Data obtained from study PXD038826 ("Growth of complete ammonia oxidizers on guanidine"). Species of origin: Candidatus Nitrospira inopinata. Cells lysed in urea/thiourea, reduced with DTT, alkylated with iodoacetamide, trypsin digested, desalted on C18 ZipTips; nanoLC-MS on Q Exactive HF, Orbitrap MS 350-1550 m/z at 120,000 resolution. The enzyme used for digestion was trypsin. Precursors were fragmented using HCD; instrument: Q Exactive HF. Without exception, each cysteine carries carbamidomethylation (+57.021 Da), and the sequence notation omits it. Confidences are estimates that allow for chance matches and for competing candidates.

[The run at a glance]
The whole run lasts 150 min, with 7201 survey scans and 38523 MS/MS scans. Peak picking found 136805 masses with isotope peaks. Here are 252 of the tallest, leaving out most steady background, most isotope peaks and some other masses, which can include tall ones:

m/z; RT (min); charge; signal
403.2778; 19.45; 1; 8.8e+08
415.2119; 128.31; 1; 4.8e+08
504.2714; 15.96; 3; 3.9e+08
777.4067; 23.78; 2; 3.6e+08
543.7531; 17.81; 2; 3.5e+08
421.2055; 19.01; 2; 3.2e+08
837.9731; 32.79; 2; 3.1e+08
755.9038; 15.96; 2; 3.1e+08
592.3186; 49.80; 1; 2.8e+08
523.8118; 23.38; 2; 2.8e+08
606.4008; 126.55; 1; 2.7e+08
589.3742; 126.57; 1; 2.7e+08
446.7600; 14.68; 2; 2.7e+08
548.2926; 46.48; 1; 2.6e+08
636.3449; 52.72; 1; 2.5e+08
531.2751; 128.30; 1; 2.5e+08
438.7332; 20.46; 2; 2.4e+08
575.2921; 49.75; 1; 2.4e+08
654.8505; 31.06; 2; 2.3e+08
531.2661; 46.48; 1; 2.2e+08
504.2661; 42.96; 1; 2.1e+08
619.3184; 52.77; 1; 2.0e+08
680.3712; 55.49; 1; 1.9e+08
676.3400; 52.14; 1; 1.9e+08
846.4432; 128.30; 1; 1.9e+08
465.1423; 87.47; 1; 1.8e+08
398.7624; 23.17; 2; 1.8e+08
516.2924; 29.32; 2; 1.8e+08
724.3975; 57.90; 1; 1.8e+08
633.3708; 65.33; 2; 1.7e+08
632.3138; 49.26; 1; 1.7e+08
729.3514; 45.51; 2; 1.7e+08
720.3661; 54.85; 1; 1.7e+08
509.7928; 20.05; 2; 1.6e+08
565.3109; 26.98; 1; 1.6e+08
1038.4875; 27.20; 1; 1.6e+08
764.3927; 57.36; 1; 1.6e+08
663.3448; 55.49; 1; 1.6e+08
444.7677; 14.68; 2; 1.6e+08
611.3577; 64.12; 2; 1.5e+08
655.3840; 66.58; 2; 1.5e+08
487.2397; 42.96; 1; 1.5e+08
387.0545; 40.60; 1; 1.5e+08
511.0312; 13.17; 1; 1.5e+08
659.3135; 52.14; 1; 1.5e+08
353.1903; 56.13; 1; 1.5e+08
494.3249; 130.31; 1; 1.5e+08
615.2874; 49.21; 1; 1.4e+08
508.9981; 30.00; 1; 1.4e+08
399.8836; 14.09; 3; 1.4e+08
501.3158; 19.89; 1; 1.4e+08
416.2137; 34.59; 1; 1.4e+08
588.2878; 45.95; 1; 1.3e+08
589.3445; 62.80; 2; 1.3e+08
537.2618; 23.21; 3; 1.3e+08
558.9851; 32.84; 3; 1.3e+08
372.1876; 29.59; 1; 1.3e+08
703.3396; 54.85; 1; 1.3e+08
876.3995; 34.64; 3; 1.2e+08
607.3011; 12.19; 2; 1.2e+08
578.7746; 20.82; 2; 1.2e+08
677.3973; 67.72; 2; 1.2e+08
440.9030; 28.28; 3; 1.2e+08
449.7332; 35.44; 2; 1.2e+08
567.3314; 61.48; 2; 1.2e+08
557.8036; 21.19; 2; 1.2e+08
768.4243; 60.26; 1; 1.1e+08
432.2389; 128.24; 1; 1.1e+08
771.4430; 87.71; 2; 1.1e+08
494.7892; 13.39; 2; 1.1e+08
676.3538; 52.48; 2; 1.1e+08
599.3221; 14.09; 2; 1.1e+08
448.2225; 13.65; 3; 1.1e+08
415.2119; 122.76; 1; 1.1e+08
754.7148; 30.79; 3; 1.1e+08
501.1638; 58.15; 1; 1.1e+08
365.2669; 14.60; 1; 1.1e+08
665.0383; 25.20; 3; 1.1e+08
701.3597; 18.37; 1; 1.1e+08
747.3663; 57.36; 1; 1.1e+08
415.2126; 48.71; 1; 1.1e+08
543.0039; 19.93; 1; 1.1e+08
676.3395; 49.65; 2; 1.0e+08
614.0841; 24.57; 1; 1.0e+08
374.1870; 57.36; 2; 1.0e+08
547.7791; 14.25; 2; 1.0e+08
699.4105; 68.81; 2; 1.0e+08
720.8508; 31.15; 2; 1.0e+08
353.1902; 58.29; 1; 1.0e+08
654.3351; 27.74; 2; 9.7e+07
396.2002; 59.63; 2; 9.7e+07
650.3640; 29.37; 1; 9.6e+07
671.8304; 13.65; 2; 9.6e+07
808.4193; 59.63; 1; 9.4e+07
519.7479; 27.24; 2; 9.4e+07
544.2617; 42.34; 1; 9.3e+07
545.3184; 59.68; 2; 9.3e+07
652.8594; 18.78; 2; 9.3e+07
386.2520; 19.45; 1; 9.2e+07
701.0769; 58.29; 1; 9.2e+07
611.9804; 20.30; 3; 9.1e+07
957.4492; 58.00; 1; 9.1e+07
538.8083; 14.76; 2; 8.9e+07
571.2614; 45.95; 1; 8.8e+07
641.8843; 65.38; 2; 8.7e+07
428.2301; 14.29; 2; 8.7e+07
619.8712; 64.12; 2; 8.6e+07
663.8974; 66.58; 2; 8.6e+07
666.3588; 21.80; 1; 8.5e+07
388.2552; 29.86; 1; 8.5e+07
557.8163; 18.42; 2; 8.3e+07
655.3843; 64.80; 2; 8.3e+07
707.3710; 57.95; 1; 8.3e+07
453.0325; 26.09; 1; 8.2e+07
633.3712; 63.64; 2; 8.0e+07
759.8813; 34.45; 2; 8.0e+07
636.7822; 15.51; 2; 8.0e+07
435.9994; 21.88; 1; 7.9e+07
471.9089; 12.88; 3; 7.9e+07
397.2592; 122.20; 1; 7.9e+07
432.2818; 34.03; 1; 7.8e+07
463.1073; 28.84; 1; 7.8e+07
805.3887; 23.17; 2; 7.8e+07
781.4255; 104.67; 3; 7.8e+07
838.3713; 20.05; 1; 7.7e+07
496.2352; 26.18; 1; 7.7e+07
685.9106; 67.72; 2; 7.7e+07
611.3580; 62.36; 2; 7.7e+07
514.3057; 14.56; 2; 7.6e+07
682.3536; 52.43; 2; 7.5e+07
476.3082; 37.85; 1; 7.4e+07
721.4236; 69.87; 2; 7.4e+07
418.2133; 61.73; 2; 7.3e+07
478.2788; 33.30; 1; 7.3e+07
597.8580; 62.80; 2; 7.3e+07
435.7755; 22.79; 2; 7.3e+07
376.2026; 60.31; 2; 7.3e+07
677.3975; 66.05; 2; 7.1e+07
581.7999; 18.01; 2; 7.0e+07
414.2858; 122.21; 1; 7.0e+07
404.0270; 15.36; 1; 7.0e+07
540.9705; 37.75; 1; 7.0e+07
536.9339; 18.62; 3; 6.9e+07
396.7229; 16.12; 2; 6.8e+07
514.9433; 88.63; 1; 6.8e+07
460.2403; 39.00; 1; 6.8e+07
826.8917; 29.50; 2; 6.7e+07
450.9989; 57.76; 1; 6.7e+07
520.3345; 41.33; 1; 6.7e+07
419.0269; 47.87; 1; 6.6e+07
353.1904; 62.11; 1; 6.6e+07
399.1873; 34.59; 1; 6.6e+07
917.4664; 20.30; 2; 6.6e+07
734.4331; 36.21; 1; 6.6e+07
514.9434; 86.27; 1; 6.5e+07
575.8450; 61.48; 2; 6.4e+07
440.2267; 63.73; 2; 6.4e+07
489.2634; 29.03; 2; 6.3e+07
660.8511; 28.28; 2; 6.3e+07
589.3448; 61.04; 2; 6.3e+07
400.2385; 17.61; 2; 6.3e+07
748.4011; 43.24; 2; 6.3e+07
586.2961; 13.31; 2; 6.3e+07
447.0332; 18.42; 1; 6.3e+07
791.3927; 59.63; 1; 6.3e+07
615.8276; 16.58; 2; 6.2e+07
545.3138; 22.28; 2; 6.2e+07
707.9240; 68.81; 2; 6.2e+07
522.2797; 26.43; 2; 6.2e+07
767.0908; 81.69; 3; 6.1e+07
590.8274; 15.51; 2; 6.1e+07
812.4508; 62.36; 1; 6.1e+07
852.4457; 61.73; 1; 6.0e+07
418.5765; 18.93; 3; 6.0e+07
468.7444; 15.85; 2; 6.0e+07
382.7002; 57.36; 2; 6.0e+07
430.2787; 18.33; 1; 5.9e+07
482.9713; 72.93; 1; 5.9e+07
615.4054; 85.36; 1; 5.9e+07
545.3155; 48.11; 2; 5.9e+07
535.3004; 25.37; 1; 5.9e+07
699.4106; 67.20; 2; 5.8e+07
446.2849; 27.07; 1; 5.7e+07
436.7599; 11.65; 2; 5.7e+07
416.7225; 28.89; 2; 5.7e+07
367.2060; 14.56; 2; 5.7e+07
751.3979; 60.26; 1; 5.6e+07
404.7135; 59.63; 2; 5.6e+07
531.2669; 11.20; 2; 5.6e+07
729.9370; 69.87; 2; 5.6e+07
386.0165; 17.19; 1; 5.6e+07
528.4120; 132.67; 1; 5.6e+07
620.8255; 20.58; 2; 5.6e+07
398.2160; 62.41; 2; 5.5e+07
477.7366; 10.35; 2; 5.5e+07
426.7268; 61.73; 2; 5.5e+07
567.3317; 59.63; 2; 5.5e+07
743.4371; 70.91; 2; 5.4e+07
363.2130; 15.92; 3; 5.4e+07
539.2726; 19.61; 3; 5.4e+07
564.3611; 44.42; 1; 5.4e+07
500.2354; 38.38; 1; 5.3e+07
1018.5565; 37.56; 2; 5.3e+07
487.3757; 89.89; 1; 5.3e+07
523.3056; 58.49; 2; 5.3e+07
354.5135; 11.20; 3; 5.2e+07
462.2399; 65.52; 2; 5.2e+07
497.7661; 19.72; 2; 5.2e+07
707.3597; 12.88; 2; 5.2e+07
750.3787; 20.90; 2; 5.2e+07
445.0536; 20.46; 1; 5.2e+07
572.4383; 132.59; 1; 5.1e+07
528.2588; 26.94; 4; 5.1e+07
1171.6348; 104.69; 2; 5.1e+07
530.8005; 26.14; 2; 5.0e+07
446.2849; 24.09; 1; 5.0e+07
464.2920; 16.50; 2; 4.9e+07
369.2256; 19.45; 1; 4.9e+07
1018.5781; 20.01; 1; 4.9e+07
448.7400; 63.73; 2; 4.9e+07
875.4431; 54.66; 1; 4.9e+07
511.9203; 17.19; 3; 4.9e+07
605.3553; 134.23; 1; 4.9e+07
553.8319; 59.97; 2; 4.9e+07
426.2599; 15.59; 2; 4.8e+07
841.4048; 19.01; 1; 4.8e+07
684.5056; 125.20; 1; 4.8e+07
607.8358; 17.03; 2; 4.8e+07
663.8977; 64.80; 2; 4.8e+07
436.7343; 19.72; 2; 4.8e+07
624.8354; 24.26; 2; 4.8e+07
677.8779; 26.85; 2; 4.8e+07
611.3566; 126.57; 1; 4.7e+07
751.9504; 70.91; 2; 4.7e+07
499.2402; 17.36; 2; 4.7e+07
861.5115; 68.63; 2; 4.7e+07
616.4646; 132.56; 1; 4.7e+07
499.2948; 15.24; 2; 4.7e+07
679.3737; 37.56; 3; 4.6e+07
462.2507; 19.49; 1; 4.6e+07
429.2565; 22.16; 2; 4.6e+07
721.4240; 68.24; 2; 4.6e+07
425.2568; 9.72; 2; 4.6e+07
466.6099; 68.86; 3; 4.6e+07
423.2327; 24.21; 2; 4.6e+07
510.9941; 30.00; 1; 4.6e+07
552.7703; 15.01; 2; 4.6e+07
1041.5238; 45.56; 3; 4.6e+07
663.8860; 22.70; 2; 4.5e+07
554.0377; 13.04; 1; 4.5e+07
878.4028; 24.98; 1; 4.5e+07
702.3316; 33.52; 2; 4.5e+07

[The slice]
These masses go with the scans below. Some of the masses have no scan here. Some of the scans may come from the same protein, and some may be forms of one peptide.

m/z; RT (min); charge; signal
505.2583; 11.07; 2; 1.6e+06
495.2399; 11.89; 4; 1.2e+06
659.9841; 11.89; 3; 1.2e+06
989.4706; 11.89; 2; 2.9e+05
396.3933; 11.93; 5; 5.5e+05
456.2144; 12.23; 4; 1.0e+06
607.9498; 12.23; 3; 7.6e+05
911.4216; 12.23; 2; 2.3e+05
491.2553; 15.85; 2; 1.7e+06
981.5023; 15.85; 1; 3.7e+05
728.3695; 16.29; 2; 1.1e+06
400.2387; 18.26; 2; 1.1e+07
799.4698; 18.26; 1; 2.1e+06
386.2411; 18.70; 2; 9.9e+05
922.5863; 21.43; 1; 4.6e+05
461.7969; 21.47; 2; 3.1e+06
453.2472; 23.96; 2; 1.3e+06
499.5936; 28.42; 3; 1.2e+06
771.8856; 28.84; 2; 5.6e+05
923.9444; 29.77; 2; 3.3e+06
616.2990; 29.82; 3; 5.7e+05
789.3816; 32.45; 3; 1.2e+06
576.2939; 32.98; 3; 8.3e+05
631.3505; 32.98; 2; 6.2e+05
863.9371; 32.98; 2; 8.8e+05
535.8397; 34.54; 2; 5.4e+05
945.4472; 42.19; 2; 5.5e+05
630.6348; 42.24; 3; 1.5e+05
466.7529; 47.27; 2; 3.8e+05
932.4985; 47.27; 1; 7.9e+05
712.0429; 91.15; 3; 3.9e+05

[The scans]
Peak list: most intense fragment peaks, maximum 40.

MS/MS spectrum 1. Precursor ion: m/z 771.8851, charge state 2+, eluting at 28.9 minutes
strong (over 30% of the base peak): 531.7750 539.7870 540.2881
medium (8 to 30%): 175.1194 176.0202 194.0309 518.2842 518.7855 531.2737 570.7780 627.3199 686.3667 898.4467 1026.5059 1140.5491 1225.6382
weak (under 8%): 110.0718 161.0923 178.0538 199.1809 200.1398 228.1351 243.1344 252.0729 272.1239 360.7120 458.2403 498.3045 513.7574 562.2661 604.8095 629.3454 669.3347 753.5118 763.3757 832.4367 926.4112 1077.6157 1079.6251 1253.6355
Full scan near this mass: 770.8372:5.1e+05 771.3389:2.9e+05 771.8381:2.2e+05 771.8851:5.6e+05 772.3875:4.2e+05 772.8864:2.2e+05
Peptide call: IIRDMGPDQNIEAA
Confidence in the match: 99%
Marked peaks: y2+ at 161.0923; a2+ at 199.1809; y3-H2O+ at 272.1239; b4+ at 498.3045; b9++ at 513.7574; b10-NH3++ at 562.2661; b10++ at 570.7780; b11++ at 627.3199; b5+ at 629.3454; b6-NH3+ at 669.3347; b6+ at 686.3667; precursor-NH3++ at 763.3757; b8+ at 898.4467; b9+ at 1026.5059; b10+ at 1140.5491; a11+ at 1225.6382; b11+ at 1253.6355

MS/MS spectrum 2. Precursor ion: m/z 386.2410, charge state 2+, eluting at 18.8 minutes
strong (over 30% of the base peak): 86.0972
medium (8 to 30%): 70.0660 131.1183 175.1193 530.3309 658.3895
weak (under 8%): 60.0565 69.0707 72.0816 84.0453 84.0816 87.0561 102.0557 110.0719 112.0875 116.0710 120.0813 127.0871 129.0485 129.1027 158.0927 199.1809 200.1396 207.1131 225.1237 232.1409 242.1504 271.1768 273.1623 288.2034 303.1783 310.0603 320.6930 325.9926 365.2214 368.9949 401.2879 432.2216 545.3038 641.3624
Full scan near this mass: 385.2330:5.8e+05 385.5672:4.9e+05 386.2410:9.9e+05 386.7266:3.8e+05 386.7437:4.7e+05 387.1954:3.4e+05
Peptide call: LIIEGAR
Confidence in the match: 98%
Marked peaks: E-H2O immonium at 84.0453; L/I immonium at 86.0972; E immonium at 102.0557; R-NH3 immonium at 112.0875; y1-NH3+ at 158.0927; y1+ at 175.1193; a2+ at 199.1809; y3+ at 303.1783; y6-H2O++ at 320.6930; y4+ at 432.2216; y5+ at 545.3038; y6-NH3+ at 641.3624; y6+ at 658.3895

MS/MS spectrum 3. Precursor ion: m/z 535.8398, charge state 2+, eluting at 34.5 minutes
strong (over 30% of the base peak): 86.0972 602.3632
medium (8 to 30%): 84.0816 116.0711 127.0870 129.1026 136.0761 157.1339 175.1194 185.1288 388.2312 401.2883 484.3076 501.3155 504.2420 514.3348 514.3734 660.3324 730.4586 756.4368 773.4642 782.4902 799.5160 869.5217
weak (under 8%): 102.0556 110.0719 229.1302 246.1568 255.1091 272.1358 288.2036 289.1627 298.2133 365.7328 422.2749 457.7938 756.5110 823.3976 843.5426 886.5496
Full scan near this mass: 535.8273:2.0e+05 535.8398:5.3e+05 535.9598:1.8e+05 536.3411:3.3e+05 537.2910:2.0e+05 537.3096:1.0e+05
Peptide call: LAIK[Carbamyl]TLVNR
Confidence in the match: 70%
Other possibilities: [Carbamyl]-LAIKTLVNR - 15%
Marked peaks (best match): L/I immonium at 86.0972; a2+ at 157.1339; y1+ at 175.1194; b2+ at 185.1288; y2-NH3+ at 272.1358; y2+ at 289.1627; b3+ at 298.2133; y3+ at 388.2312; y4+ at 501.3155; y5+ at 602.3632; y6-NH3+ at 756.4368; y6+ at 773.4642; y7-NH3+ at 869.5217; y7+ at 886.5496

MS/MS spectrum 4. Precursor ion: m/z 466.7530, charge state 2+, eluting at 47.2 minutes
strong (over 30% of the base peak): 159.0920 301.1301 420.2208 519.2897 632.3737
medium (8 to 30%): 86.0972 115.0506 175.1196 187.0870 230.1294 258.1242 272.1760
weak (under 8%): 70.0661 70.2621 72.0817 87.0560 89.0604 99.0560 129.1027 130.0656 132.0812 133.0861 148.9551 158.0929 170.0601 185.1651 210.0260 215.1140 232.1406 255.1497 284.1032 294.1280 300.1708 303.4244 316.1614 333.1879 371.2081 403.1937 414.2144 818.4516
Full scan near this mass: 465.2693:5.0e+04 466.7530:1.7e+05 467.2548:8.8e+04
Peptide call: [Carbamyl]-AWLVSTGR
Confidence in the match: 85%
Other possibilities: other - 15%
Marked peaks: V immonium at 72.0817; L/I immonium at 86.0972; a1+ at 87.0560; b1+ at 115.0506; y1-NH3+ at 158.0929; W immonium at 159.0920; y1+ at 175.1196; y2-NH3+ at 215.1140; y2+ at 232.1406; internal WL-CO at 272.1760; internal WL at 300.1708; b2+ at 301.1301; y3-NH3+ at 316.1614; y3+ at 333.1879; y4-NH3+ at 403.1937; b3+ at 414.2144; y4+ at 420.2208; y5+ at 519.2897; y6+ at 632.3737; y7+ at 818.4516

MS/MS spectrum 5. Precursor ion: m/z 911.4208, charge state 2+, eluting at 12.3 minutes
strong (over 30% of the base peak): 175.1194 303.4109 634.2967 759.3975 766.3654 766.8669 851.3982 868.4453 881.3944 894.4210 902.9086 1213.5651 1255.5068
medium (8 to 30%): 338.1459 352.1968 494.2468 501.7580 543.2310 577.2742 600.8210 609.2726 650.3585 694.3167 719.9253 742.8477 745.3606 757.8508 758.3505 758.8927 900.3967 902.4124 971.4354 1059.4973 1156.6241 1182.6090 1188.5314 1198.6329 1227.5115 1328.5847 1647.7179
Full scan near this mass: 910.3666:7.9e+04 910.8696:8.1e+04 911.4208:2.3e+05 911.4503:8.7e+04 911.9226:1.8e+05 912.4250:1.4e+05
Peptide call: AHERDLEAHEAQMER
Confidence in the match: 99%
Marked peaks: y1+ at 175.1194; b3+ at 338.1459; b4+ at 494.2468; b5+ at 609.2726; y5+ at 634.2967; b12++ at 694.3167; y12++ at 742.8477; b7+ at 851.3982; y7+ at 900.3967; precursor-H2O++ at 902.4124; precursor-NH3++ at 902.9086; y8+ at 971.4354; b9+ at 1059.4973; b10+ at 1188.5314; y10+ at 1213.5651; y11+ at 1328.5847; b14+ at 1647.7179

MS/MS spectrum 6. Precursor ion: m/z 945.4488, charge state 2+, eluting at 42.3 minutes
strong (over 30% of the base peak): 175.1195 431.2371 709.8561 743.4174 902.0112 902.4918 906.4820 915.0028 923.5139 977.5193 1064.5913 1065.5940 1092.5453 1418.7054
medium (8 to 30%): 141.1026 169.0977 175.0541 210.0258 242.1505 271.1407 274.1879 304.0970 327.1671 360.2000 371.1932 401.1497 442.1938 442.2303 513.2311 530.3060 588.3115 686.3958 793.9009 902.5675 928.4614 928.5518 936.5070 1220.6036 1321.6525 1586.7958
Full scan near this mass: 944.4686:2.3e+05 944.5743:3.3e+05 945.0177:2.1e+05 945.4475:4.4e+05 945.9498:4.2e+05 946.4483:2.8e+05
Peptide call: [Carbamyl]-MEPAPTQDAYGGVVAANR
Confidence in the match: 85%
Other possibilities: other - 15%
Marked peaks: internal PA-CO at 141.1026; internal PA at 169.0977; b1+ at 175.0541; y1+ at 175.1195; internal VAA at 242.1505; b2+ at 304.0970; internal PTQ at 327.1671; y3+ at 360.2000; b3+ at 401.1497; y4+ at 431.2371; internal PTQD at 442.1938; internal PTQDA at 513.2311; y5+ at 530.3060; y7+ at 686.3958; y14++ at 709.8561; y8+ at 743.4174; y16++ at 793.9009; y9+ at 906.4820; y10+ at 977.5193; y11+ at 1092.5453; y12+ at 1220.6036; y13+ at 1321.6525; y14+ at 1418.7054; y16+ at 1586.7958

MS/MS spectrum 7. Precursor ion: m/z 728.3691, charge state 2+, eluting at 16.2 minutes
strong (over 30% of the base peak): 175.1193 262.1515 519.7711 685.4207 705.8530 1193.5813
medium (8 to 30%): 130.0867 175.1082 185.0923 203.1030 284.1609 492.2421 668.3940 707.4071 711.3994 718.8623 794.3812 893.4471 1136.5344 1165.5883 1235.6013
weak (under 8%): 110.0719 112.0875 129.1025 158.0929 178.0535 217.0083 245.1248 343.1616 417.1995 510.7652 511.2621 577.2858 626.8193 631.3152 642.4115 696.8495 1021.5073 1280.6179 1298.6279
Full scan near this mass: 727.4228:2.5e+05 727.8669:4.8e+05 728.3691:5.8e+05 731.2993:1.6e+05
Peptide call: TTVDQVYRTESR selected as M+1
Confidence in the match: 99%
Marked peaks: R-NH3 immonium at 112.0875; y1-NH3+ at 158.0929; a2+ at 175.1082; y1+ at 175.1193; b2-H2O+ at 185.0923; b2+ at 203.1030; y2-NH3+ at 245.1248; y2+ at 262.1515; b3-H2O+ at 284.1609; internal VDQ at 343.1616; b4+ at 417.1995; y4+ at 492.2421; y8-H2O++ at 510.7652; y8-NH3++ at 511.2621; y8++ at 519.7711; y9++ at 577.2858; y10++ at 626.8193; y5-NH3+ at 631.3152; precursor-H2O++ at 718.8623; y6-NH3+ at 794.3812; y7-NH3+ at 893.4471; y8-NH3+ at 1021.5073; y9-NH3+ at 1136.5344; a10+ at 1165.5883; b10+ at 1193.5813; y10-NH3+ at 1235.6013; b11+ at 1280.6179

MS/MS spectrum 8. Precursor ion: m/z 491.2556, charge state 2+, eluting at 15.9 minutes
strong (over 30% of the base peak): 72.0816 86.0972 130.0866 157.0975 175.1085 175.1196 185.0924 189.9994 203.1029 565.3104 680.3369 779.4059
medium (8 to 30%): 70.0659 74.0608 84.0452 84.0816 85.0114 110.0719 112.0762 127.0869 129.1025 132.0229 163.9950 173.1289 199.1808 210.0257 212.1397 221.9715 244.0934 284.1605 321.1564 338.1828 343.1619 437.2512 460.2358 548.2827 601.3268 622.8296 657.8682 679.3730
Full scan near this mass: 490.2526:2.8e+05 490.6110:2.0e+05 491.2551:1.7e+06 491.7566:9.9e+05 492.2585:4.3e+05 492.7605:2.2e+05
Peptide call: TTVDQVYR
Confidence in the match: 99%
Marked peaks: V immonium at 72.0816; a1+ at 74.0608; Q-NH3 immonium at 84.0452; a2+ at 175.1085; y1+ at 175.1196; b2-H2O+ at 185.0924; b2+ at 203.1029; internal DQ at 244.0934; b3-H2O+ at 284.1605; y2-NH3+ at 321.1564; y2+ at 338.1828; internal VDQ at 343.1619; y3+ at 437.2512; y4-NH3+ at 548.2827; y4+ at 565.3104; y5+ at 680.3369; y6+ at 779.4059

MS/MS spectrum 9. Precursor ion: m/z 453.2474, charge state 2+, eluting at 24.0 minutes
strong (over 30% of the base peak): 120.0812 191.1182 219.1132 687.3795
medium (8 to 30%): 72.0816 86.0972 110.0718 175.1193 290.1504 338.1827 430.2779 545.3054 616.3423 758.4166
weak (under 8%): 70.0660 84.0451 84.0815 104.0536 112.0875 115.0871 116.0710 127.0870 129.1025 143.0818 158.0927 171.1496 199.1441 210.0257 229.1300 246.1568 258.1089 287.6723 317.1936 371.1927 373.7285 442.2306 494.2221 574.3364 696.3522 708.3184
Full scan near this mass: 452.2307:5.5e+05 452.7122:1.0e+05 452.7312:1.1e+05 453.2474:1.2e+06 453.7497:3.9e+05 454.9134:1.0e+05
Peptide call: FAAADLAAR
Confidence in the match: 99%
Marked peaks: L/I immonium at 86.0972; R-NH3 immonium at 112.0875; internal AA-CO at 115.0871; F immonium at 120.0812; internal AA at 143.0818; y1-NH3+ at 158.0927; y1+ at 175.1193; a2+ at 191.1182; b2+ at 219.1132; y2-NH3+ at 229.1300; y2+ at 246.1568; internal AAD at 258.1089; b3+ at 290.1504; y3+ at 317.1936; internal AADL at 371.1927; y4+ at 430.2779; y5+ at 545.3054; y6+ at 616.3423; y7+ at 687.3795; y8+ at 758.4166

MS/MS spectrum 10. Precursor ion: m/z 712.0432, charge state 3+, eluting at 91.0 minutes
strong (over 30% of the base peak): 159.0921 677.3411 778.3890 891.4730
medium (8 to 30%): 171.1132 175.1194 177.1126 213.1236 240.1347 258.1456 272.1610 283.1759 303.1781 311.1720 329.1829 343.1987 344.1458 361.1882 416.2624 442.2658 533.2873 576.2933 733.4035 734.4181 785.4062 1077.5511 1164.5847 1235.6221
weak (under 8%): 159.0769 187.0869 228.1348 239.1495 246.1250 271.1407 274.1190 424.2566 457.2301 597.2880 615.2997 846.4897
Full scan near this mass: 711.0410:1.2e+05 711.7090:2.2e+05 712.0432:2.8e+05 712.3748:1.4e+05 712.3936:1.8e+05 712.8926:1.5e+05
Peptide call: AVSALLDDIASWLTTCLQR selected as M+1
Confidence in the match: 99%
Marked peaks: internal SA at 159.0769; W immonium at 159.0921; b2+ at 171.1132; y1+ at 175.1194; b3-H2O+ at 240.1347; internal SW-CO at 246.1250; b3+ at 258.1456; internal SAL at 272.1610; internal SW at 274.1190; y2+ at 303.1781; b4-H2O+ at 311.1720; b4+ at 329.1829; internal LDD at 344.1458; y3+ at 416.2624; b5-H2O+ at 424.2566; b5+ at 442.2658; internal LLDD at 457.2301; y4+ at 576.2933; y5+ at 677.3411; y6+ at 778.3890; b8+ at 785.4062; y7+ at 891.4730; y8+ at 1077.5511; y9+ at 1164.5847; y10+ at 1235.6221

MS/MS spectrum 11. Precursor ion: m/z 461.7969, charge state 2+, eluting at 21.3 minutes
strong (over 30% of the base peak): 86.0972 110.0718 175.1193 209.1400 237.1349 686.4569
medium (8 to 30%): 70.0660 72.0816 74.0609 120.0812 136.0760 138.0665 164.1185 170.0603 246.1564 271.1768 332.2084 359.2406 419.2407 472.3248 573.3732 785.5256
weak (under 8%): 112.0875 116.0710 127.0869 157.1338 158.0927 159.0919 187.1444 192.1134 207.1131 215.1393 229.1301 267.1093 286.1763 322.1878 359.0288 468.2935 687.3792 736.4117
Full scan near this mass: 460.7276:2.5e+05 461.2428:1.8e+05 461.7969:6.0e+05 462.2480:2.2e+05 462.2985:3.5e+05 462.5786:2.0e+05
Peptide call: HVLATLIR
Confidence in the match: 99%
Marked peaks: V immonium at 72.0816; T immonium at 74.0609; L/I immonium at 86.0972; H immonium at 110.0718; R-NH3 immonium at 112.0875; y1-NH3+ at 158.0927; y1+ at 175.1193; internal TL-CO at 187.1444; a2+ at 209.1400; internal TL at 215.1393; b2+ at 237.1349; y2-NH3+ at 271.1768; internal LAT at 286.1763; b3-H2O+ at 332.2084; y5+ at 573.3732; y6+ at 686.4569; y7+ at 785.5256

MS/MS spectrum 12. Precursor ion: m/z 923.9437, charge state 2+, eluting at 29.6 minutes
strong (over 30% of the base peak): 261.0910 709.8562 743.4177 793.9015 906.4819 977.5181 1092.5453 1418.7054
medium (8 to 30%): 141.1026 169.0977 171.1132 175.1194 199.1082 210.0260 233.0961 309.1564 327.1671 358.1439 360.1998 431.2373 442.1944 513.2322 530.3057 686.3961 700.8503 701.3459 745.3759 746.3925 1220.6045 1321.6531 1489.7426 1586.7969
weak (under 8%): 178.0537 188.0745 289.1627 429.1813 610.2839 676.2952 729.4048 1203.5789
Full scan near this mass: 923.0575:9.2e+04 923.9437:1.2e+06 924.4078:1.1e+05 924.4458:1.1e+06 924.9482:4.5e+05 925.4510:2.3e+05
Compared with scan 6, the neutral mass is about 43.01 Da lighter. Shared peaks include scan 6's y10+, y11+, y12+, y13+, y14+, y14++, y16+ and y16++. Shifted by that mass: that scan's b2+ to 261.0910, b3+ to 358.1439.
Peptide call: MEPAPTQDAYGGVVAANR
Confidence in the match: 99%
Marked peaks: internal PA-CO at 141.1026; internal PA at 169.0977; internal VA at 171.1132; y1+ at 175.1194; internal PT at 199.1082; a2+ at 233.0961; b2+ at 261.0910; y2+ at 289.1627; internal PTQ-H2O at 309.1564; internal PTQ at 327.1671; b3+ at 358.1439; y3+ at 360.1998; b4+ at 429.1813; y4+ at 431.2373; internal PTQD at 442.1944; internal PTQDA at 513.2322; y5+ at 530.3057; internal PAPTQD at 610.2839; internal PTQDAY at 676.2952; y7+ at 686.3961; y14-H2O++ at 700.8503; y14-NH3++ at 701.3459; y14++ at 709.8562; y8+ at 743.4177; y15++ at 745.3759; y16++ at 793.9015; y9+ at 906.4819; y10+ at 977.5181; y11+ at 1092.5453; y12-NH3+ at 1203.5789; y12+ at 1220.6045; y13+ at 1321.6531; y14+ at 1418.7054; y15+ at 1489.7426; y16+ at 1586.7969

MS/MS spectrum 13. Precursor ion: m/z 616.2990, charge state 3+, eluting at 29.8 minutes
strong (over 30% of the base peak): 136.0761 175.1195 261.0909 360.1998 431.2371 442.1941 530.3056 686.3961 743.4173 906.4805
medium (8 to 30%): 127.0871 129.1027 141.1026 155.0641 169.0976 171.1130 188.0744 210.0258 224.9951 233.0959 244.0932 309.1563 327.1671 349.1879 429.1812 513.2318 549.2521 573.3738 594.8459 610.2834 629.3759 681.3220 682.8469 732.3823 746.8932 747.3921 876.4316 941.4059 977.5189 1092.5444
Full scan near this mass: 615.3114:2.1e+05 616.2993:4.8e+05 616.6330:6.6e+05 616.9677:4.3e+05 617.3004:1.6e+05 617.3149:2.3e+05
Same neutral mass as scan 12, in a different charge state and at about the same time. The peaks in common include that scan's y3+, y4+, y5+, y7+, y8+, y9+, y10+ and y11+.
Peptide call: MEPAPTQDAYGGVVAANR
Confidence in the match: 99%
Marked peaks: Y immonium at 136.0761; internal PA-CO at 141.1026; internal PA at 169.0976; internal VA at 171.1130; y1+ at 175.1195; a2+ at 233.0959; internal QD at 244.0932; b2+ at 261.0909; internal PTQ-H2O at 309.1563; internal PTQ at 327.1671; y3+ at 360.1998; b4+ at 429.1812; y4+ at 431.2371; internal PTQD at 442.1941; internal PTQDA at 513.2318; y5+ at 530.3056; internal PAPTQD at 610.2834; y6+ at 629.3759; y7+ at 686.3961; y8+ at 743.4173; y9+ at 906.4805; b9+ at 941.4059; y10+ at 977.5189; y11+ at 1092.5444

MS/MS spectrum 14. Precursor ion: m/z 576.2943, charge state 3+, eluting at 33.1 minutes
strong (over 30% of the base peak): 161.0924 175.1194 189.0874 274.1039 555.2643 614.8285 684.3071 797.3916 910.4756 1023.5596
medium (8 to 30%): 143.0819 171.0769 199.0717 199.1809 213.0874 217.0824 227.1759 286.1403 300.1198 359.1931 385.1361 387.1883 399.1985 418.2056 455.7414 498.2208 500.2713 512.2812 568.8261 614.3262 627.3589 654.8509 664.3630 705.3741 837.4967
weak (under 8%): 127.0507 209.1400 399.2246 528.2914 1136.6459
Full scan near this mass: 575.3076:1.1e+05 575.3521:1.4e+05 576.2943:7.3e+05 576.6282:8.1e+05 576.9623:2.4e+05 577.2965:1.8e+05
Peptide call: TSETGDLILLEHQDR
Confidence in the match: 99%
Marked peaks: a2+ at 161.0924; b2-H2O+ at 171.0769; y1+ at 175.1194; b2+ at 189.0874; internal SE-H2O at 199.0717; internal LI-CO at 199.1809; internal SE at 217.0824; internal LI at 227.1759; internal TGD at 274.1039; internal GDL at 286.1403; b3-H2O+ at 300.1198; internal TGDL at 387.1883; y6++ at 399.1985; internal GDLI at 399.2246; y3+ at 418.2056; y7++ at 455.7414; y8++ at 512.2812; y4+ at 555.2643; y9++ at 568.8261; y11++ at 654.8509; y5+ at 684.3071; y12++ at 705.3741; y6+ at 797.3916; y7+ at 910.4756; y8+ at 1023.5596; y9+ at 1136.6459

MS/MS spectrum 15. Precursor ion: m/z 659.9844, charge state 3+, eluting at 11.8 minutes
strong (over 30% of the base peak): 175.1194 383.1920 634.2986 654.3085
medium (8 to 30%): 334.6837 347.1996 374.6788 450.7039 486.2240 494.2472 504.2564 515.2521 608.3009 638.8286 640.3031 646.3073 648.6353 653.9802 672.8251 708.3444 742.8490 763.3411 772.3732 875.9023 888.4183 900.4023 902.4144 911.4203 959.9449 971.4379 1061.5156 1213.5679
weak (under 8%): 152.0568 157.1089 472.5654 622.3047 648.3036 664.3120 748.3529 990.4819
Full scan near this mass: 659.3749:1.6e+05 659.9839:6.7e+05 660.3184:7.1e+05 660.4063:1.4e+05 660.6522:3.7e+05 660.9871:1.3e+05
Relative to scan 5, this peptide measures about 156.10 Da heavier. The peaks in common include that scan's y1+, y5+, y7+, y8+, y10+ and y12++. Shifted by that mass, divided by the ion's charge: scan 5's b3+ to 494.2472 (b4+ here), b12++ to 772.3732 (b13++ here).
Peptide call: RAHERDLEAHEAQMER
Confidence in the match: 99%
Marked peaks: y1-H2O+ at 157.1089; y1+ at 175.1194; b6-NH3++ at 374.6788; b6++ at 383.1920; y7++ at 450.7039; y8++ at 486.2240; b4+ at 494.2472; b8++ at 504.2564; b10++ at 608.3009; y5+ at 634.2986; precursor-H2O+++ at 653.9802; precursor-NH3+++ at 654.3085; b11-NH3++ at 664.3120; b11++ at 672.8251; b12++ at 708.3444; y12++ at 742.8490; b6-NH3+ at 748.3529; y6+ at 763.3411; b13++ at 772.3732; y14++ at 875.9023; y7+ at 900.4023; b15++ at 902.4144; y15++ at 911.4203; y8+ at 971.4379; b8-NH3+ at 990.4819; b9-NH3+ at 1061.5156; y10+ at 1213.5679

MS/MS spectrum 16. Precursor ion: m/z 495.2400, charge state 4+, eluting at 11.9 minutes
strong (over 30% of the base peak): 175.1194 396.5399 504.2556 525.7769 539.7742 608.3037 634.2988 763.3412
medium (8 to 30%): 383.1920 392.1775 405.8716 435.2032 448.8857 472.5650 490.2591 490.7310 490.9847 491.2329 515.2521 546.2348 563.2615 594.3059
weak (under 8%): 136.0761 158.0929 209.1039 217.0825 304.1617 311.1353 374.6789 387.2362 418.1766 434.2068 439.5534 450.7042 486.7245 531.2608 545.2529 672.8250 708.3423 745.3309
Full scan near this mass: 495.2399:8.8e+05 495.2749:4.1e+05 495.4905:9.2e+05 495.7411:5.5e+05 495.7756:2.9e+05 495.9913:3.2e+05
Same neutral mass as scan 15, at another charge and at about the same time. Shared peaks include scan 15's b8++, b10++, b11++, b12++, y1+, y5+, y6+ and y7++.
Peptide call: RAHERDLEAHEAQMER
Confidence in the match: 99%
Marked peaks: y1-NH3+ at 158.0929; y1+ at 175.1194; internal AH at 209.1039; y2+ at 304.1617; b6-NH3++ at 374.6789; b6++ at 383.1920; b10+++ at 405.8716; y3-NH3+ at 418.1766; y3+ at 435.2032; b11+++ at 448.8857; y7++ at 450.7042; b12+++ at 472.5650; precursor-NH3++++ at 490.9847; precursor-NH3++++ isotope at 491.2329; b8++ at 504.2556; b13+++ at 515.2521; b9-NH3++ at 531.2608; b9++ at 539.7742; y4-H2O+ at 545.2529; y4-NH3+ at 546.2348; y4+ at 563.2615; b10++ at 608.3037; y5+ at 634.2988; b11++ at 672.8250; b12++ at 708.3423; y6-H2O+ at 745.3309; y6+ at 763.3412

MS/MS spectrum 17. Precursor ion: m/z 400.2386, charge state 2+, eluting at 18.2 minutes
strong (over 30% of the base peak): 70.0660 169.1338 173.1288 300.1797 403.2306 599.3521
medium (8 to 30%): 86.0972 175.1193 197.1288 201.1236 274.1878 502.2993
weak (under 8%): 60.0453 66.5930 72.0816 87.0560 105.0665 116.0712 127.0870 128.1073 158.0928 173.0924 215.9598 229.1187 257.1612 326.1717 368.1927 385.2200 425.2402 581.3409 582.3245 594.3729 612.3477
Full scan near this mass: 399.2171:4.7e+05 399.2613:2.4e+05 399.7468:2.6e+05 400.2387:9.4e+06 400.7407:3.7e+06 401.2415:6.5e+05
Peptide call: SIPVEVR
Confidence in the match: 99%
Marked peaks: a1+ at 60.0453; P immonium at 70.0660; V immonium at 72.0816; L/I immonium at 86.0972; y1-NH3+ at 158.0928; internal PV-CO at 169.1338; a2+ at 173.1288; y1+ at 175.1193; internal PV at 197.1288; b2+ at 201.1236; internal VE at 229.1187; y2-NH3+ at 257.1612; y2+ at 274.1878; y5++ at 300.1797; internal PVE at 326.1717; y3-H2O+ at 385.2200; y3+ at 403.2306; internal PVEV at 425.2402; y4+ at 502.2993; y5-H2O+ at 581.3409; y5-NH3+ at 582.3245; y5+ at 599.3521

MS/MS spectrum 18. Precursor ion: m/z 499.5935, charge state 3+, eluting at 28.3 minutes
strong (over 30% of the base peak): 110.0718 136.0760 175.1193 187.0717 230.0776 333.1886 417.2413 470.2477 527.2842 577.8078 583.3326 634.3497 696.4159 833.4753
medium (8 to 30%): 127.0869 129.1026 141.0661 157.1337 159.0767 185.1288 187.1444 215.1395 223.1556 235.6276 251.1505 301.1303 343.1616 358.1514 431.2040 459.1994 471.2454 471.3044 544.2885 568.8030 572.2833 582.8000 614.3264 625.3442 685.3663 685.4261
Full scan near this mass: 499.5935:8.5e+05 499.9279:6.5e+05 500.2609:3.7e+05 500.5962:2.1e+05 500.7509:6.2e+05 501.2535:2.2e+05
Peptide call: [Carbamyl]-GELTGYHLIHSAR
Confidence in the match: 85%
Other possibilities: other - 15%
Marked peaks: H immonium at 110.0718; Y immonium at 136.0760; internal TG-H2O at 141.0661; internal TG at 159.0767; y1+ at 175.1193; internal LT-CO at 187.1444; internal LT at 215.1395; internal HL-CO at 223.1556; b2+ at 230.0776; y4++ at 235.6276; internal HL at 251.1505; internal YH at 301.1303; y3+ at 333.1886; b3+ at 343.1616; internal GYH at 358.1514; y7++ at 417.2413; internal TGYH at 459.1994; y4+ at 470.2477; y9++ at 527.2842; y10-H2O++ at 568.8030; y10++ at 577.8078; b10++ at 582.8000; y5+ at 583.3326; y11-H2O++ at 625.3442; y11++ at 634.3497; y6+ at 696.4159; y7+ at 833.4753

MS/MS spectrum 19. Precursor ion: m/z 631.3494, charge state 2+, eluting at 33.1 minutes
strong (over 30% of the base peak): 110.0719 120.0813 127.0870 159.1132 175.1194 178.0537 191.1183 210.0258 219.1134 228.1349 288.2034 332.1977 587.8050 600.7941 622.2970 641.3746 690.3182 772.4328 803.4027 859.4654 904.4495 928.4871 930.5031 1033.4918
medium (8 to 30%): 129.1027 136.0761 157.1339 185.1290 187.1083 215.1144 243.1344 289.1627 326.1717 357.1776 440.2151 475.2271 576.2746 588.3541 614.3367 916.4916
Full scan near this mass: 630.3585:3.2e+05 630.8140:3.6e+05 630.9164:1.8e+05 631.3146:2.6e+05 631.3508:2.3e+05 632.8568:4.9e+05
Peptide call: AFLASPSTLAQR
Confidence in the match: 99%
Marked peaks: F immonium at 120.0813; y1+ at 175.1194; a2+ at 191.1183; b2+ at 219.1134; b3+ at 332.1977; y5+ at 588.3541; y7+ at 772.4328; y8+ at 859.4654; y9+ at 930.5031

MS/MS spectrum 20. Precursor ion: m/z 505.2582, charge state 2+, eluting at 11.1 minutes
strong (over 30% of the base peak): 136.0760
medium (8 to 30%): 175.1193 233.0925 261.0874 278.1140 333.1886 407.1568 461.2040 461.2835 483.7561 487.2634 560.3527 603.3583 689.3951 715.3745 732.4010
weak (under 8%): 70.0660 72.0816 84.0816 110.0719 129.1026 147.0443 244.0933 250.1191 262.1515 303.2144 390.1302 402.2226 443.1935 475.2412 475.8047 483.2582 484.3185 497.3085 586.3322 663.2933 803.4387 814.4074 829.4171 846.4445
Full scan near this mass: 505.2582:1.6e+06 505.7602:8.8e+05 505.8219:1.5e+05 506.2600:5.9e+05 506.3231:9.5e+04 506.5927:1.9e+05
Peptide call: YNEVK[Carbamyl]ASR
Confidence in the match: 55%
Other possibilities: other - 45%
Marked peaks: V immonium at 72.0816; Y immonium at 136.0760; y1+ at 175.1193; internal NE at 244.0933; a2+ at 250.1191; b2-NH3+ at 261.0874; y2+ at 262.1515; b2+ at 278.1140; y3+ at 333.1886; b3-NH3+ at 390.1302; b3+ at 407.1568; y4-NH3+ at 487.2634; y5-NH3+ at 586.3322; y5+ at 603.3583; y6-NH3+ at 715.3745; y6+ at 732.4010; y7-NH3+ at 829.4171; y7+ at 846.4445

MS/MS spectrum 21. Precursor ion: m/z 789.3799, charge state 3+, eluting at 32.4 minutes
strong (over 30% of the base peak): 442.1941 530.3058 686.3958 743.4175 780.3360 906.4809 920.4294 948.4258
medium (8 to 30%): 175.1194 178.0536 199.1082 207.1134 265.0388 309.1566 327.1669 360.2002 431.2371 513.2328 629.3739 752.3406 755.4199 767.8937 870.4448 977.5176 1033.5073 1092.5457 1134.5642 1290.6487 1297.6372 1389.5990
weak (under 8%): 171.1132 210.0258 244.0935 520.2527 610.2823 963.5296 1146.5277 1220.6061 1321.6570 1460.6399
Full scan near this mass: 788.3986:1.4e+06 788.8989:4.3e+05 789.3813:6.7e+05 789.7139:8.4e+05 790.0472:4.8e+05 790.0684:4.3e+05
Against scan 13, the neutral mass is about 519.24 Da heavier. Shared peaks include scan 13's y4+, y5+, y6+, y7+, y8+, y9+, y10+ and y11+. Moved by the same mass: scan 13's b2+ to 780.3360 (b6+ here), b4+ to 948.4258 (b8+ here), b9+ to 1460.6399 (b13+ here).
Peptide call: SFERMEPAPTQDAYGGVVAANR
Confidence in the match: 99%
Marked peaks: internal VA at 171.1132; y1+ at 175.1194; internal PT at 199.1082; a2+ at 207.1134; internal QD at 244.0935; internal PTQ-H2O at 309.1566; internal PTQ at 327.1669; y3+ at 360.2002; y4+ at 431.2371; internal PTQD at 442.1941; internal PTQDA at 513.2328; b4+ at 520.2527; y5+ at 530.3058; internal PAPTQD at 610.2823; y6+ at 629.3739; y7+ at 686.3958; y8+ at 743.4175; a6+ at 752.3406; b6+ at 780.3360; y9+ at 906.4809; a8+ at 920.4294; b8+ at 948.4258; y10+ at 977.5176; y11+ at 1092.5457; b10+ at 1146.5277; y12+ at 1220.6061; y13+ at 1321.6570; b13+ at 1460.6399

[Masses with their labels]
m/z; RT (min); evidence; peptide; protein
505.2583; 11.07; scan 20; YNEVK[Carbamyl]ASR (uncertain); C4-type zinc ribbon domain-containing protein (A0A0S4KP15), if the peptide is right
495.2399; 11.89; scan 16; RAHERDLEAHEAQMER; C4-type zinc ribbon domain-containing protein (A0A0S4KP15)
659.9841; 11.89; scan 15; RAHERDLEAHEAQMER; C4-type zinc ribbon domain-containing protein (A0A0S4KP15)
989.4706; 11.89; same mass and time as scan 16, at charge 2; RAHERDLEAHEAQMER; C4-type zinc ribbon domain-containing protein (A0A0S4KP15)
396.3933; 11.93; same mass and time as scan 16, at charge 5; RAHERDLEAHEAQMER; C4-type zinc ribbon domain-containing protein (A0A0S4KP15)
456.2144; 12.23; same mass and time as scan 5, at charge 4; AHERDLEAHEAQMER; C4-type zinc ribbon domain-containing protein (A0A0S4KP15)
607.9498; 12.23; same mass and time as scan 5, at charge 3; AHERDLEAHEAQMER; C4-type zinc ribbon domain-containing protein (A0A0S4KP15)
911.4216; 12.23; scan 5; AHERDLEAHEAQMER; C4-type zinc ribbon domain-containing protein (A0A0S4KP15)
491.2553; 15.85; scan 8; TTVDQVYR; RNA polymerase subunit sigma-24 (A0A0S4KVU3)
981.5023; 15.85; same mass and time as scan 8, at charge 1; TTVDQVYR; RNA polymerase subunit sigma-24 (A0A0S4KVU3)
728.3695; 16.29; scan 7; TTVDQVYRTESR selected as M+1; RNA polymerase subunit sigma-24 (A0A0S4KVU3)
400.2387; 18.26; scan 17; SIPVEVR; Uncharacterized protein (A0A0S4KU60)
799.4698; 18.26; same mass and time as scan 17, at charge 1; SIPVEVR; Uncharacterized protein (A0A0S4KU60)
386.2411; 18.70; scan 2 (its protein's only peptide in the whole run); LIIEGAR; uvrA (rests on one peptide)
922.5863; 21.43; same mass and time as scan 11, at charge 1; HVLATLIR; RNA polymerase subunit sigma-24 (A0A0S4KVU3)
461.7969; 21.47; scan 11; HVLATLIR; RNA polymerase subunit sigma-24 (A0A0S4KVU3)
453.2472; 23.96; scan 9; FAAADLAAR; Lipoprotein (A0A0S4KQW9)
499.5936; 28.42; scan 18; [Carbamyl]-GELTGYHLIHSAR; RNA polymerase subunit sigma-24 (A0A0S4KVU3)
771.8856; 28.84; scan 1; IIRDMGPDQNIEAA; Uncharacterized protein (A0A0S4KU60)
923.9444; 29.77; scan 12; MEPAPTQDAYGGVVAANR; Putative ABC-type transport system, auxiliary component (A0A0S4KR38)
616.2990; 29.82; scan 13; MEPAPTQDAYGGVVAANR; Putative ABC-type transport system, auxiliary component (A0A0S4KR38)
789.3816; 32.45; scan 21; SFERMEPAPTQDAYGGVVAANR; Putative ABC-type transport system, auxiliary component (A0A0S4KR38)
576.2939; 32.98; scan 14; TSETGDLILLEHQDR; RNA polymerase subunit sigma-24 (A0A0S4KVU3)
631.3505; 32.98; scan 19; AFLASPSTLAQR; RNA polymerase subunit sigma-24 (A0A0S4KVU3)
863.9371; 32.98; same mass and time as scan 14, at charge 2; TSETGDLILLEHQDR; RNA polymerase subunit sigma-24 (A0A0S4KVU3)
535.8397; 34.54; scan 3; LAIK[Carbamyl]TLVNR (site uncertain); Lipoprotein (A0A0S4KQW9)
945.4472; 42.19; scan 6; [Carbamyl]-MEPAPTQDAYGGVVAANR; Putative ABC-type transport system, auxiliary component (A0A0S4KR38)
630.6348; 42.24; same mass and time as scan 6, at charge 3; [Carbamyl]-MEPAPTQDAYGGVVAANR; Putative ABC-type transport system, auxiliary component (A0A0S4KR38)
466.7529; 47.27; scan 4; [Carbamyl]-AWLVSTGR; RNA polymerase subunit sigma-24 (A0A0S4KVU3)
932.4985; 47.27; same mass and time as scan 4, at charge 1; [Carbamyl]-AWLVSTGR; RNA polymerase subunit sigma-24 (A0A0S4KVU3)
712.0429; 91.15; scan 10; AVSALLDDIASWLTTCLQR selected as M+1; Putative ABC-type transport system, auxiliary component (A0A0S4KR38)

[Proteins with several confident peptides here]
- Scans 1 and 17: 2 peptides of Uncharacterized protein (NITINOP_1859, A0A0S4KU60, Candidatus Nitrospira). These scans cover residues 85-105 of its 196 residues.
- Scans 3 and 9: 2 peptides of Lipoprotein (NITINOP_1414, A0A0S4KQW9, Candidatus Nitrospira). These scans cover residues 72-80 and 192-200 of its 225 residues.
- Scans 4, 7, 8, 11, 14, 18 and 19: 7 peptides of RNA polymerase subunit sigma-24 (NITINOP_1532, A0A0S4KVU3, Candidatus Nitrospira). These scans cover residues 10-29, 63-70, 150-161, 254-268 and 363-375 of its 416 residues.
- Scans 5, 15 and 16: 2 peptides of C4-type zinc ribbon domain-containing protein (NITINOP_0109, A0A0S4KP15, Candidatus Nitrospira). These scans cover residues 43-58 of its 241 residues. Scan 20 may belong here too.
- Scans 6, 10, 12, 13 and 21: 3 peptides of Putative ABC-type transport system, auxiliary component (NITINOP_0651, A0A0S4KR38, Candidatus Nitrospira). These scans cover residues 164-204 of its 210 residues.